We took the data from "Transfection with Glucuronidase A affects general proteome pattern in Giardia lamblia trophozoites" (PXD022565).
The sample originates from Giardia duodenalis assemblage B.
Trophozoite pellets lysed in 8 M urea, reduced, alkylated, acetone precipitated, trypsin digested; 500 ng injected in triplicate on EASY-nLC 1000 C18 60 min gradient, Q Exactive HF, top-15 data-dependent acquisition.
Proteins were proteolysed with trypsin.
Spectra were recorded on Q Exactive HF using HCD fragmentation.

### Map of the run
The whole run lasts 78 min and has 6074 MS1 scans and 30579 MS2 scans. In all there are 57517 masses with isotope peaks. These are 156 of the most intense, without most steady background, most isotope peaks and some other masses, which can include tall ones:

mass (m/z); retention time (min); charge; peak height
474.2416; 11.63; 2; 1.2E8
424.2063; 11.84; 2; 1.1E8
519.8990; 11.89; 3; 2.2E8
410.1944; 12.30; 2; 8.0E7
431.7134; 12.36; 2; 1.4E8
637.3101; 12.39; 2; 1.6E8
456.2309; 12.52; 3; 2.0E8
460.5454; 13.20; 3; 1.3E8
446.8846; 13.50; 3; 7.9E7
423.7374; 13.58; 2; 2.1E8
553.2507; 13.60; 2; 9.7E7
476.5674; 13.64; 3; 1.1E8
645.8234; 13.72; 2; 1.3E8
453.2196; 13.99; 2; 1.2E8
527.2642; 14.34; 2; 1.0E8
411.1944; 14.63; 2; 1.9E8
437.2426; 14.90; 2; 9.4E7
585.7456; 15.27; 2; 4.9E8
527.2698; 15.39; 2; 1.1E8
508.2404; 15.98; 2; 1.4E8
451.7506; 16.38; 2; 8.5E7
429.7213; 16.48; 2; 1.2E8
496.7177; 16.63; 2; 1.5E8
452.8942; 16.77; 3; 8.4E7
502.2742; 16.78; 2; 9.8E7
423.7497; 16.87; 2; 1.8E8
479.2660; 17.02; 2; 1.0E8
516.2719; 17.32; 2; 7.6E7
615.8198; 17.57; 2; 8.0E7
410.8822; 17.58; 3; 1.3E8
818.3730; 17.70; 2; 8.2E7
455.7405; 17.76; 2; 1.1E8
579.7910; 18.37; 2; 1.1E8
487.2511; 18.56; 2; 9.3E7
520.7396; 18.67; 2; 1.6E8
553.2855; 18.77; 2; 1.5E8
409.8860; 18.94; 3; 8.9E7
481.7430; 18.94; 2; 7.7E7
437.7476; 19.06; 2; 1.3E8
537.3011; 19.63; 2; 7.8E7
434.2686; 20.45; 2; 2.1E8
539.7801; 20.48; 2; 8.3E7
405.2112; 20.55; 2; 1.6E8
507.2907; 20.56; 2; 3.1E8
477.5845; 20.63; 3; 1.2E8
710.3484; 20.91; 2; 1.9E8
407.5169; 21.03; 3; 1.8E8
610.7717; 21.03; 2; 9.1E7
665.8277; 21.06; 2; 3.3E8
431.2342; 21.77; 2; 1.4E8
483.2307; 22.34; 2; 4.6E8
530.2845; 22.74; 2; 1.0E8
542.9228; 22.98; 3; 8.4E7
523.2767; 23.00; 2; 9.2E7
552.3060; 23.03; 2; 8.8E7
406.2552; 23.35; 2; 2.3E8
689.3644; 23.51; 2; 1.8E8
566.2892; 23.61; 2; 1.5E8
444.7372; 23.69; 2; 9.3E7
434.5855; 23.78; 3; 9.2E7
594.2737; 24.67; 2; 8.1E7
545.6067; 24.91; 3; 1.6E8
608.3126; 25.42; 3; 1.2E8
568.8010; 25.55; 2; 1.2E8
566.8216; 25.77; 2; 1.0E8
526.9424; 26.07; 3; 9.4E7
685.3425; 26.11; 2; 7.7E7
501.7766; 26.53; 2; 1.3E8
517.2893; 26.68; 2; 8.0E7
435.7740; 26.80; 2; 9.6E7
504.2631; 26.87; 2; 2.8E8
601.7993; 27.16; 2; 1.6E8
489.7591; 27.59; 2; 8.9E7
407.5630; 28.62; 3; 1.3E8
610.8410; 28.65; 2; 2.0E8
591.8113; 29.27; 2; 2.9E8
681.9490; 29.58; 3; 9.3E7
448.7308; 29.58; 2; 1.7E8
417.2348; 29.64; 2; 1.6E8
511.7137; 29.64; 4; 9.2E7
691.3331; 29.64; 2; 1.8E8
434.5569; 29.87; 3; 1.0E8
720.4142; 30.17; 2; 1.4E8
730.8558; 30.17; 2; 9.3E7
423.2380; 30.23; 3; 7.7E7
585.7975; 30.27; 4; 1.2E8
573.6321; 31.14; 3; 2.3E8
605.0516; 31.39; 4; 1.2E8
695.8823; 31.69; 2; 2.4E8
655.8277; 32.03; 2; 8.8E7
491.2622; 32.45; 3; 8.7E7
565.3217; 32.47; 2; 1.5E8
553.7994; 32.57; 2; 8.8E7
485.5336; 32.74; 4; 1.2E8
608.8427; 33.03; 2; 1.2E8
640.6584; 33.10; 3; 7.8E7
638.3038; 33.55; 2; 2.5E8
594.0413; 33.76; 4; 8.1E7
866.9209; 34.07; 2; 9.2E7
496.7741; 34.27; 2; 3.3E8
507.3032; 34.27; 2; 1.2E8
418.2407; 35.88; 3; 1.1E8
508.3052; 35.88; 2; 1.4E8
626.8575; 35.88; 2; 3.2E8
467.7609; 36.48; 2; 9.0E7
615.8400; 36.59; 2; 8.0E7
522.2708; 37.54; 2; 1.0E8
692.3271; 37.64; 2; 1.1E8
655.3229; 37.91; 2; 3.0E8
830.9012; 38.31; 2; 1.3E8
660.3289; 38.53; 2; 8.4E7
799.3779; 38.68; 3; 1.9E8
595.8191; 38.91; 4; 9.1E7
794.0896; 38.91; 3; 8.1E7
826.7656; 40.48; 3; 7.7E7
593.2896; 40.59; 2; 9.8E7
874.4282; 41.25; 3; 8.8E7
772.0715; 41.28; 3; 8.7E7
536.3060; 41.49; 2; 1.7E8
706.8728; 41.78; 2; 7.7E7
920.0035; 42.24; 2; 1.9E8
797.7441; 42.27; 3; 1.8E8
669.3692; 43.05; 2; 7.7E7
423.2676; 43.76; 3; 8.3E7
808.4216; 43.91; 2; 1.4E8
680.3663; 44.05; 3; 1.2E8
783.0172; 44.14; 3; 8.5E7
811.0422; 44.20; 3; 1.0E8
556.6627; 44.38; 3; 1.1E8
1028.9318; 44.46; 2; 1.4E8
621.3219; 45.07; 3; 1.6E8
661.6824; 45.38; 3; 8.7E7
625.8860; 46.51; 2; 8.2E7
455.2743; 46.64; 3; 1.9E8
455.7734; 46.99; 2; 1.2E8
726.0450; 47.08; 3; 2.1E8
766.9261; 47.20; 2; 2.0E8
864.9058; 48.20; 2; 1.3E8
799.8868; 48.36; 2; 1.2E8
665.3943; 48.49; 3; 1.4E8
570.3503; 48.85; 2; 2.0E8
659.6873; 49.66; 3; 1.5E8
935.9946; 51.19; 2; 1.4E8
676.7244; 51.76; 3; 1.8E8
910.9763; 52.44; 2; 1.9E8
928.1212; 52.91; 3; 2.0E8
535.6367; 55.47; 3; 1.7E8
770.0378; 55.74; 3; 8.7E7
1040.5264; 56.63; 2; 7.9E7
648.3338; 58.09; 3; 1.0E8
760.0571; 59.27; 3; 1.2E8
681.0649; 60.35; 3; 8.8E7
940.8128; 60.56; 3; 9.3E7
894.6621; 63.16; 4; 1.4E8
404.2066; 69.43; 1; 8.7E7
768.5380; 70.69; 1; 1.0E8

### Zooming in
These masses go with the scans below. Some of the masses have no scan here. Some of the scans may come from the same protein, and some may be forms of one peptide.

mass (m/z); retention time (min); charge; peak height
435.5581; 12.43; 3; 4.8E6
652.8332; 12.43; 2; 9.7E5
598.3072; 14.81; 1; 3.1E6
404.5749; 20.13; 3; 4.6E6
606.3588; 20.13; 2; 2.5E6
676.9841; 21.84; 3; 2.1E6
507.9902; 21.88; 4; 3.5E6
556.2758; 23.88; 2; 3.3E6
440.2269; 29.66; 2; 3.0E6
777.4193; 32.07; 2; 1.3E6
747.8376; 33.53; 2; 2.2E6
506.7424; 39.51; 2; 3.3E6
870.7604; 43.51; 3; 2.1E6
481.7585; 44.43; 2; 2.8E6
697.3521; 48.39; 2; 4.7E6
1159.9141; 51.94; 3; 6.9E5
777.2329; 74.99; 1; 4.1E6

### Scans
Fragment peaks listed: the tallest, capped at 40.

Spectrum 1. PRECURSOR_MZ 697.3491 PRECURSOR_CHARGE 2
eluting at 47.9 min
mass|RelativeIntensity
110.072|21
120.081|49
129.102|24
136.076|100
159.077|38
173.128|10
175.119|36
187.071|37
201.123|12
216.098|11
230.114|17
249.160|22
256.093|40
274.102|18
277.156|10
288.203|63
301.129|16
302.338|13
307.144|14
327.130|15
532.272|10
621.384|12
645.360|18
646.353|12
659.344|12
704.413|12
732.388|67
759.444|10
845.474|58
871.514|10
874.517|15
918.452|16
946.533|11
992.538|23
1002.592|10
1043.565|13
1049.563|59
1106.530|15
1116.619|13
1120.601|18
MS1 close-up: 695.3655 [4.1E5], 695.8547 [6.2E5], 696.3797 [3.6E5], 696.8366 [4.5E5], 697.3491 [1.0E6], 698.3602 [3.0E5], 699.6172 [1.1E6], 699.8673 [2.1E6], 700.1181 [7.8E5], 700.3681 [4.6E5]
Peaks accounted for: imm. F = 120.081 | a_2 = 159.077 | int LS-CO = 173.128 | y_1 = 175.119 | b_2 = 187.071 | int LS = 201.123 | int SAG = 216.098 | int ASA = 230.114 | b_3-H2O = 256.093 | b_3 = 274.102 | y_2 = 288.203 | b_4-H2O = 327.130 | y_4 = 532.272 | y_5 = 645.360 | y_6 = 732.388 | y_7 = 845.474 | y_8 = 992.538 | y_9 = 1049.563 | y_10 = 1120.601
Interpretation: DASAGFLSLEDLR (confidence 0.99)
From: Flagella associated protein (QR46_4140, A0A132NPD3)

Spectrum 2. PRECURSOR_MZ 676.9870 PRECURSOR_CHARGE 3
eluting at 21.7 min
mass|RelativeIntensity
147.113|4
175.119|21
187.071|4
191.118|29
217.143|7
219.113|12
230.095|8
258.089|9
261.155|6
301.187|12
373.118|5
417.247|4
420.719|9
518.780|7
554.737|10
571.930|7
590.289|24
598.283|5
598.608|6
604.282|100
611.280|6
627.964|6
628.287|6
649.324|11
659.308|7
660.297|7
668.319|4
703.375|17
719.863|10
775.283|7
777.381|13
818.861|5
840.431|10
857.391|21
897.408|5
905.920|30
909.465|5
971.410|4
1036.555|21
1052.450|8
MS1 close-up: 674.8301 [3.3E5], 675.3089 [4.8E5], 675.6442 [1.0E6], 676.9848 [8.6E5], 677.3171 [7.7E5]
Peaks accounted for: y_1 = 175.119 | int AD = 187.071 | a_2 = 191.118 | b_2 = 219.113 | int PC[+57.0215]-CO = 230.095 | int PC[+57.0215] = 258.089 | int PC[+57.0215]D = 373.118 | y_7++ = 420.719 | y_9++ = 518.780 | y_14+++ = 571.930 | y_5 = 590.289 | y_15+++ = 604.282 | y_16+++ = 627.964 | y_6 = 703.375 | y_12++ = 719.863 | int PC[+57.0215]DC[+57.0215]NK = 775.283 | y_13++ = 777.381 | y_7 = 840.431 | y_14++ = 857.391 | y_15-NH3++ = 897.408 | y_15++ = 905.920 | y_9 = 1036.555
Interpretation: FAPC[+57.0215]DC[+57.0215]NKPVHITQADR (confidence 0.99)
From: Flagella associated protein (QR46_4140, A0A132NPD3)

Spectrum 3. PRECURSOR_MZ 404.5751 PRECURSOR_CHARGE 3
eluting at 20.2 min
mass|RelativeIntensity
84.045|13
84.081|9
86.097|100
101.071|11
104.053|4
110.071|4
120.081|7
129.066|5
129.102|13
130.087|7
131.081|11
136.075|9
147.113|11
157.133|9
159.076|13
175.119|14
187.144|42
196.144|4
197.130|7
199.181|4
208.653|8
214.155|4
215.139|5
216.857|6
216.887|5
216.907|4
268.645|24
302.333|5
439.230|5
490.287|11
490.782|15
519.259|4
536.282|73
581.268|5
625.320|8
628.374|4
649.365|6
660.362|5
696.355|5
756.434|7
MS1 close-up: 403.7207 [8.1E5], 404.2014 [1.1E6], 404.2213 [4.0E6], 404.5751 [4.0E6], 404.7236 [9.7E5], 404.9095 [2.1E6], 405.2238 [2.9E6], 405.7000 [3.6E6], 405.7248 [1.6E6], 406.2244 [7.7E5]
Peaks accounted for: imm. E-H2O = 84.045 | imm. K-NH3 = 84.081 | imm. L/I = 86.097 | imm. Q = 101.071 | y_1-H2O = 129.102 | y_1-NH3 = 130.087 | y_1 = 147.113 | a_2 = 187.144 | b_2-H2O = 197.130 | b_2 = 215.139 | y_8-H2O++ = 490.287 | y_8-NH3++ = 490.782 | y_5 = 628.374 | b_6-NH3 = 696.355 | y_6 = 756.434
Interpretation: TIQIQERPVK (confidence 0.90)
From: Flagella associated protein (QR46_4140, A0A132NPD3)

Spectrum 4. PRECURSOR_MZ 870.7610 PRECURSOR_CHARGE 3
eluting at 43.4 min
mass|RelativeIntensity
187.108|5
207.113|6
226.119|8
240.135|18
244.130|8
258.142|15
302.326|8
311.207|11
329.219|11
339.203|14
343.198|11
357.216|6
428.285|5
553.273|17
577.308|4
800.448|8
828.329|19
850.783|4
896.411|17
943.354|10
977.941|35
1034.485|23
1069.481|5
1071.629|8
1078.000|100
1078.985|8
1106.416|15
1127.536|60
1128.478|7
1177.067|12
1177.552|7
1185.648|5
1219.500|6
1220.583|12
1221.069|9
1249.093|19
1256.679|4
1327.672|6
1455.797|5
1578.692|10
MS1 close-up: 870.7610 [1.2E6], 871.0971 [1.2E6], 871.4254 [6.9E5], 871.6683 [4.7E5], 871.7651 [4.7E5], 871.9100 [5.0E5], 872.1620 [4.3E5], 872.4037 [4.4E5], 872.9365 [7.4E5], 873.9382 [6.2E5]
Peaks accounted for: int SV = 187.108 | int GSV-H2O = 226.119 | b_3-H2O = 240.135 | int GSV = 244.130 | b_3 = 258.142 | a_4 = 329.219 | b_4-H2O = 339.203 | int GSVV = 343.198 | b_4 = 357.216 | y_4 = 553.273 | y_6 = 828.329 | y_14++ = 896.411 | y_7 = 943.354 | y_15++ = 977.941 | y_16++ = 1034.485 | y_17-NH3++ = 1069.481 | y_17++ = 1078.000 | y_8 = 1106.416 | y_18++ = 1127.536 | y_19++ = 1177.067 | y_9 = 1219.500 | y_20++ = 1220.583 | y_21++ = 1249.093 | y_12 = 1578.692
Interpretation: IGSVVSIYGRPVYIYDC[+57.0215]DNYTR (confidence 0.99)
From: Flagella associated protein (QR46_4140, A0A132NPD3)

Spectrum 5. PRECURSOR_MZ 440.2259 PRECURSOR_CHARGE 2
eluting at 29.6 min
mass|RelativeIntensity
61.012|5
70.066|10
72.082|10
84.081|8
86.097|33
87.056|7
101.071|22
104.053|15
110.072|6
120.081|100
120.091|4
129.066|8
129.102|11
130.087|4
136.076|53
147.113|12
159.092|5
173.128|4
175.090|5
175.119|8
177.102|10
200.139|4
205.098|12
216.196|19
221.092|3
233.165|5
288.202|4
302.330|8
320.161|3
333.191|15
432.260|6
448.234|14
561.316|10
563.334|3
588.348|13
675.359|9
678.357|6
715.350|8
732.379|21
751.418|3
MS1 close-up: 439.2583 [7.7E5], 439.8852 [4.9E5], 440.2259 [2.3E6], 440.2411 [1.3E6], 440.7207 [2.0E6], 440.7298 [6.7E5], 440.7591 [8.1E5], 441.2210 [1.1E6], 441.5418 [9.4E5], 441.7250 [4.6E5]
Peaks accounted for: imm. L/I = 86.097 | imm. N = 87.056 | imm. F = 120.081 | y_1 = 175.119 | a_2 = 177.102 | b_2 = 205.098 | y_2 = 288.202 | y_3 = 448.234 | y_4 = 561.316 | y_5 = 675.359 | y_6-NH3 = 715.350 | y_6 = 732.379
Interpretation: FGNLC[+57.0215]LR (confidence 0.90)
From: Flagella associated protein (QR46_4140, A0A132NPD3)

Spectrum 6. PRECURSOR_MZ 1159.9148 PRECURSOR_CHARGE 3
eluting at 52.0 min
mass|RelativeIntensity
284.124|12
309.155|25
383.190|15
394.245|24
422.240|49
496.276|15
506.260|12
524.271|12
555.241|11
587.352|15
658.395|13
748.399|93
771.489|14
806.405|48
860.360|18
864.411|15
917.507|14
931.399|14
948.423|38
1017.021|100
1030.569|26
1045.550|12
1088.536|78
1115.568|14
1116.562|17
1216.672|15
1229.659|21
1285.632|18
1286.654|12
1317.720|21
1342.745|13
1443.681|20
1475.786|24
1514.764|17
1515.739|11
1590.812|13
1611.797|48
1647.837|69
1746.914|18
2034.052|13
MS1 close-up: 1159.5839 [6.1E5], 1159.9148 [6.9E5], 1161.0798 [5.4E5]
Peaks accounted for: int PGE = 284.124 | int PPN = 309.155 | int PGEV = 383.190 | int IPPN = 422.240 | int PGEVI = 496.276 | int PPESI = 524.271 | y_6 = 748.399 | y_14++ = 806.405 | b_7-NH3 = 860.360 | b_8-NH3 = 931.399 | b_8 = 948.423 | y_18++ = 1017.021 | y_9 = 1088.536 | y_30+++ = 1116.562 | b_13 = 1443.681 | y_14 = 1611.797
Interpretation: QFLEC[+57.0215]QAAPGEVIPPNLPPESIPQDPYLAER via the M+2 peak (confidence 0.60)
From: Flagella associated protein (QR46_4140, A0A132NPD3), if the peptide is right

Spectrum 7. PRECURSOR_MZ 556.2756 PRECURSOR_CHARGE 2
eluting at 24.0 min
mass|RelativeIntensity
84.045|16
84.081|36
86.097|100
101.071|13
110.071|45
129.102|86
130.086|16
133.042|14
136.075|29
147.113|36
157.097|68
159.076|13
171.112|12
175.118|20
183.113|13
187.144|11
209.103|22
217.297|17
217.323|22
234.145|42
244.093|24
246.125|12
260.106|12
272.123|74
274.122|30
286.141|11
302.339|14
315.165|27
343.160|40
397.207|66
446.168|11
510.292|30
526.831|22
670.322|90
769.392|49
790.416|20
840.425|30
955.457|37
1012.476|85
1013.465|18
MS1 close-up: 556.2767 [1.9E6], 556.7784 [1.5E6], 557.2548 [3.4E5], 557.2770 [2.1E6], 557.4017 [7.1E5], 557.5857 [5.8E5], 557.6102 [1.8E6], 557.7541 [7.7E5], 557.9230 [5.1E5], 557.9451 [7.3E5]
Peaks accounted for: imm. K-NH3 = 84.081 | imm. L/I = 86.097 | a_2 = 129.102 | y_1-NH3 = 130.086 | imm. C(cam) = 133.042 | imm. Y = 136.075 | y_1 = 147.113 | b_2 = 157.097 | int AV = 171.112 | y_2 = 234.145 | int GDA = 244.093 | int C[+57.0215]I-CO = 246.125 | int VC[+57.0215] = 260.106 | b_3 = 272.123 | int C[+57.0215]I = 274.122 | int DAV = 286.141 | a_4 = 315.165 | b_4 = 343.160 | y_3 = 397.207 | int DAVC[+57.0215] = 446.168 | y_4 = 510.292 | y_5 = 670.322 | y_6 = 769.392 | y_7 = 840.425 | y_8 = 955.457 | y_9 = 1012.476
Interpretation: VGDAVC[+57.0215]IYSK (confidence 0.99)
From: Flagella associated protein (QR46_4140, A0A132NPD3)

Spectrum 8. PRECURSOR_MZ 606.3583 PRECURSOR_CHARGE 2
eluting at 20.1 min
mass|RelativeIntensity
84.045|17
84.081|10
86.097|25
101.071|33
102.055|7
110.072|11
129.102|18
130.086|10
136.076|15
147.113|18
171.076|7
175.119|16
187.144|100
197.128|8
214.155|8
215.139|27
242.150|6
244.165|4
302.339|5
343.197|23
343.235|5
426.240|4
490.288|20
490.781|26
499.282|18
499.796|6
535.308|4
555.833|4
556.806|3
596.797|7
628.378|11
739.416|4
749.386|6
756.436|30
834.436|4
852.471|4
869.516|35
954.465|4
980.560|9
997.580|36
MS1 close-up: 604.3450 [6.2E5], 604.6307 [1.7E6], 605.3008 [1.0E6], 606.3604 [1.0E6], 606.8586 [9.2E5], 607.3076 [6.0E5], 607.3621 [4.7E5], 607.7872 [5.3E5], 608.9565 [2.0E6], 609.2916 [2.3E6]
Same neutral mass as scan 3, in a different charge state and at about the same time. The peaks in common include that scan's b_2, y_1, y_5 and y_6.
Peaks accounted for: imm. E-H2O = 84.045 | imm. K-NH3 = 84.081 | imm. L/I = 86.097 | imm. Q = 101.071 | imm. E = 102.055 | y_1-H2O = 129.102 | y_1-NH3 = 130.086 | y_1 = 147.113 | a_2 = 187.144 | b_2-H2O = 197.128 | int IQ-CO = 214.155 | b_2 = 215.139 | int IQ = 242.150 | b_3 = 343.197 | y_3 = 343.235 | b_7-H2O++ = 426.240 | y_8-H2O++ = 490.288 | y_8-NH3++ = 490.781 | y_9++ = 555.833 | y_5 = 628.378 | y_6-NH3 = 739.416 | y_6 = 756.436 | y_7 = 869.516 | y_8-NH3 = 980.560 | y_8 = 997.580
Interpretation: TIQIQERPVK (confidence 0.99)
From: Flagella associated protein (QR46_4140, A0A132NPD3)

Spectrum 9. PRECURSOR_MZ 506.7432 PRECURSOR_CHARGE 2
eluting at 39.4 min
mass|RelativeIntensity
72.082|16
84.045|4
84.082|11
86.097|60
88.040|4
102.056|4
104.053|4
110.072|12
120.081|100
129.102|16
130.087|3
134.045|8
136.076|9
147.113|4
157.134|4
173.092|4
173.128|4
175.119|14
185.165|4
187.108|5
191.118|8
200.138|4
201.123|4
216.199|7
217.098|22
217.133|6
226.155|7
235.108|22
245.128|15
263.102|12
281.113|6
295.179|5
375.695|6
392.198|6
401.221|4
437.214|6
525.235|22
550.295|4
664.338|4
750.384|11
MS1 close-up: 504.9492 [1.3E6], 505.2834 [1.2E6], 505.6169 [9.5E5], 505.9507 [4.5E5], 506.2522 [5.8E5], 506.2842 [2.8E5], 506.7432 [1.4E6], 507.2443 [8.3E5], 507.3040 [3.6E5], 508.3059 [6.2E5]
Peaks accounted for: imm. K-NH3 = 84.082 | imm. D = 88.040 | imm. F = 120.081 | y_1 = 134.045 | a_2 = 235.108 | b_2 = 263.102 | y_2 = 281.113 | y_6++ = 375.695 | int PFF = 392.198 | y_4 = 525.235 | y_6 = 750.384
Interpretation: FDPKPFFD (confidence 0.99)
From: Flagella associated protein (QR46_4140, A0A132NPD3)

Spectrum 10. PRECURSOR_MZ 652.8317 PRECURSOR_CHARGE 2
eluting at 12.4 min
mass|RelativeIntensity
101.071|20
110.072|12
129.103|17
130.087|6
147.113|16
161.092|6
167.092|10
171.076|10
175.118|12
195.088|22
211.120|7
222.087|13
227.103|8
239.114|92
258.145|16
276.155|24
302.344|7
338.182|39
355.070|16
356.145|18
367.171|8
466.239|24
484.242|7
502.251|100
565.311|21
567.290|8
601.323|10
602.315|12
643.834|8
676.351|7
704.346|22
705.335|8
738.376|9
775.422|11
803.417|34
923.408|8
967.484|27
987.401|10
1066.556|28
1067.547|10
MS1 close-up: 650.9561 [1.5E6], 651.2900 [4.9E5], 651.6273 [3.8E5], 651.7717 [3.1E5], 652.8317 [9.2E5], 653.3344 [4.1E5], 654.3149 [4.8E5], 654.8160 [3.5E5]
Peaks accounted for: imm. Q = 101.071 | imm. H = 110.072 | y_1-H2O = 129.103 | y_1-NH3 = 130.087 | y_1 = 147.113 | a_2 = 211.120 | int PE = 227.103 | b_2 = 239.114 | y_2-H2O = 258.145 | y_2 = 276.155 | b_3 = 338.182 | int PEE = 356.145 | int TQH = 367.171 | int HVTQ = 466.239 | y_8++ = 484.242 | y_4 = 502.251 | b_5 = 567.290 | y_5 = 601.323 | y_10++ = 602.315 | precursor-H2O++ = 643.834 | a_6 = 676.351 | b_6 = 704.346 | y_6 = 738.376 | a_7 = 775.422 | b_7 = 803.417 | y_8 = 967.484 | y_9 = 1066.556
Interpretation: THVTQHVPEEK (confidence 0.99)
From: Flagella associated protein (QR46_4140, A0A132NPD3)

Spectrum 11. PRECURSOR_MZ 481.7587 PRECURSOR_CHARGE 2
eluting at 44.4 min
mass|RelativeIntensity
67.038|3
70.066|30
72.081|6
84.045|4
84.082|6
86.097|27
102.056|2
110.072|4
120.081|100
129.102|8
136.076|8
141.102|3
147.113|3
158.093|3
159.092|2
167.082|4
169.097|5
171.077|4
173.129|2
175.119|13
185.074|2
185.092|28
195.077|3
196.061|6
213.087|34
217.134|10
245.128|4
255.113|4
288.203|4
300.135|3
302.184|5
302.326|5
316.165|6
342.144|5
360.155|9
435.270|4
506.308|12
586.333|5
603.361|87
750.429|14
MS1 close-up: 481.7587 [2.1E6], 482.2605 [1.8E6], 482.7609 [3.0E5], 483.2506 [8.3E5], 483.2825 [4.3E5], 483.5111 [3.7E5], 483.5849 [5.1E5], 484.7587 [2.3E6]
Peaks accounted for: imm. P = 70.066 | imm. L/I = 86.097 | imm. F = 120.081 | int PA-CO = 141.102 | y_1-NH3 = 158.093 | int PA = 169.097 | y_1 = 175.119 | a_2 = 185.092 | b_2-H2O = 195.077 | b_2 = 213.087 | int PF-CO = 217.134 | int PF = 245.128 | y_2 = 288.203 | y_5++ = 302.184 | int FPA = 316.165 | b_3-H2O = 342.144 | b_3 = 360.155 | y_3 = 435.270 | y_4 = 506.308 | y_5-NH3 = 586.333 | y_5 = 603.361 | y_6 = 750.429
Interpretation: DPFPAFLR (confidence 0.99)
From: Flagella associated protein (QR46_4140, A0A132NPD3)

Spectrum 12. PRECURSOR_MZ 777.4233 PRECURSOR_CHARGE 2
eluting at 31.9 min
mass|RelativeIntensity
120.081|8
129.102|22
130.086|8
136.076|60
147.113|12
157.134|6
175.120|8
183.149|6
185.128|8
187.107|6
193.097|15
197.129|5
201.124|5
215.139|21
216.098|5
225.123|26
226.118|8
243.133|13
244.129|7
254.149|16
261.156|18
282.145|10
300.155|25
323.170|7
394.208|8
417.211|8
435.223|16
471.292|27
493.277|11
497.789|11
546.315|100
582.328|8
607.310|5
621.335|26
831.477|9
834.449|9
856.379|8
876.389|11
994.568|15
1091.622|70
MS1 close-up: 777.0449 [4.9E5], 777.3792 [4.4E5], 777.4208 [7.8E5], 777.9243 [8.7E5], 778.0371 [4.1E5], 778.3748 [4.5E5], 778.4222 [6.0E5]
Peaks accounted for: y_1-H2O = 129.102 | y_1-NH3 = 130.086 | imm. Y = 136.076 | y_1 = 147.113 | a_2 = 215.139 | b_2-H2O = 225.123 | int PQ = 226.118 | b_2 = 243.133 | y_2-NH3 = 244.129 | y_2 = 261.156 | b_3-H2O = 282.145 | b_3 = 300.155 | int PPQ = 323.170 | int PPQA = 394.208 | y_4 = 471.292 | int PPQAV = 493.277 | y_9++ = 497.789 | y_10++ = 546.315 | y_5-NH3 = 582.328 | int PPQAVQ = 621.335 | y_9 = 994.568 | y_10 = 1091.622
Interpretation: ELGYPPQAVQPINK (confidence 0.99)
From: Flagella associated protein (QR46_4140, A0A132NPD3)

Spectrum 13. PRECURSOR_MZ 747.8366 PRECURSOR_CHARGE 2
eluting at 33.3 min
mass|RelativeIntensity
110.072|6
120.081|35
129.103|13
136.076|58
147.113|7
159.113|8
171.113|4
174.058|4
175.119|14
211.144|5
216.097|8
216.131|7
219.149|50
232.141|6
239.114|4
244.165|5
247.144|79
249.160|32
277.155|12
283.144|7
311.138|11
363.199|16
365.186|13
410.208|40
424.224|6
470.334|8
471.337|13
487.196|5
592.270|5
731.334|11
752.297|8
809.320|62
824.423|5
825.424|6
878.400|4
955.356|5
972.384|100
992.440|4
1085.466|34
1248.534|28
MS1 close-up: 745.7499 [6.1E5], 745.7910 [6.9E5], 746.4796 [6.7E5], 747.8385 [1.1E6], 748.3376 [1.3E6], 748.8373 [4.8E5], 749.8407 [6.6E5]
Peaks accounted for: imm. F = 120.081 | imm. Y = 136.076 | y_1 = 175.119 | a_2 = 219.149 | b_2 = 247.144 | int YI-CO = 249.160 | int YI = 277.155 | int FY-CO = 283.144 | int FY = 311.138 | y_3 = 363.199 | b_3 = 410.208 | int FYI = 424.224 | y_5 = 592.270 | y_6 = 752.297 | y_7 = 809.320 | y_8-NH3 = 955.356 | y_8 = 972.384 | y_9 = 1085.466 | y_10 = 1248.534
Interpretation: VFYIYGC[+57.0215]NDSTR (confidence 0.99)
From: Flagella associated protein (QR46_4140, A0A132NPD3)

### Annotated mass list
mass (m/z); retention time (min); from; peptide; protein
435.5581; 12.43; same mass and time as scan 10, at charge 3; THVTQHVPEEK; Flagella associated protein (A0A132NPD3)
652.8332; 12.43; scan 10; THVTQHVPEEK; Flagella associated protein (A0A132NPD3)
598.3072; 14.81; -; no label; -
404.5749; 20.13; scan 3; TIQIQERPVK; Flagella associated protein (A0A132NPD3)
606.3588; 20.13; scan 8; TIQIQERPVK; Flagella associated protein (A0A132NPD3)
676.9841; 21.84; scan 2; FAPC[+57.0215]DC[+57.0215]NKPVHITQADR; Flagella associated protein (A0A132NPD3)
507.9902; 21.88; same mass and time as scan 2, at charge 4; FAPC[+57.0215]DC[+57.0215]NKPVHITQADR; Flagella associated protein (A0A132NPD3)
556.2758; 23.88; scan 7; VGDAVC[+57.0215]IYSK; Flagella associated protein (A0A132NPD3)
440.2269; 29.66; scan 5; FGNLC[+57.0215]LR; Flagella associated protein (A0A132NPD3)
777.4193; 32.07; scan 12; ELGYPPQAVQPINK; Flagella associated protein (A0A132NPD3)
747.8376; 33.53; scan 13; VFYIYGC[+57.0215]NDSTR; Flagella associated protein (A0A132NPD3)
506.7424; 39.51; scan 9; FDPKPFFD; Flagella associated protein (A0A132NPD3)
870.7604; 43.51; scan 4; IGSVVSIYGRPVYIYDC[+57.0215]DNYTR; Flagella associated protein (A0A132NPD3)
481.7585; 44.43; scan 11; DPFPAFLR; Flagella associated protein (A0A132NPD3)
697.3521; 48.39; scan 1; DASAGFLSLEDLR; Flagella associated protein (A0A132NPD3)
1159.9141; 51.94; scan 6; QFLEC[+57.0215]QAAPGEVIPPNLPPESIPQDPYLAER via the M+2 peak (uncertain); Flagella associated protein (A0A132NPD3), if the peptide is right
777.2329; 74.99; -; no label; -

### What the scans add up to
- Scans 1, 2, 3, 4, 5, 7, 8, 9, 10, 11, 12 and 13: 11 peptides of Flagella associated protein (QR46_4140, A0A132NPD3). These scans cover residues 204-213, 234-268, 310-320, 375-382, 413-434, 440-453, 519-525, 530-546 and 650-657 of its 657 residues. Scan 6 may belong here too.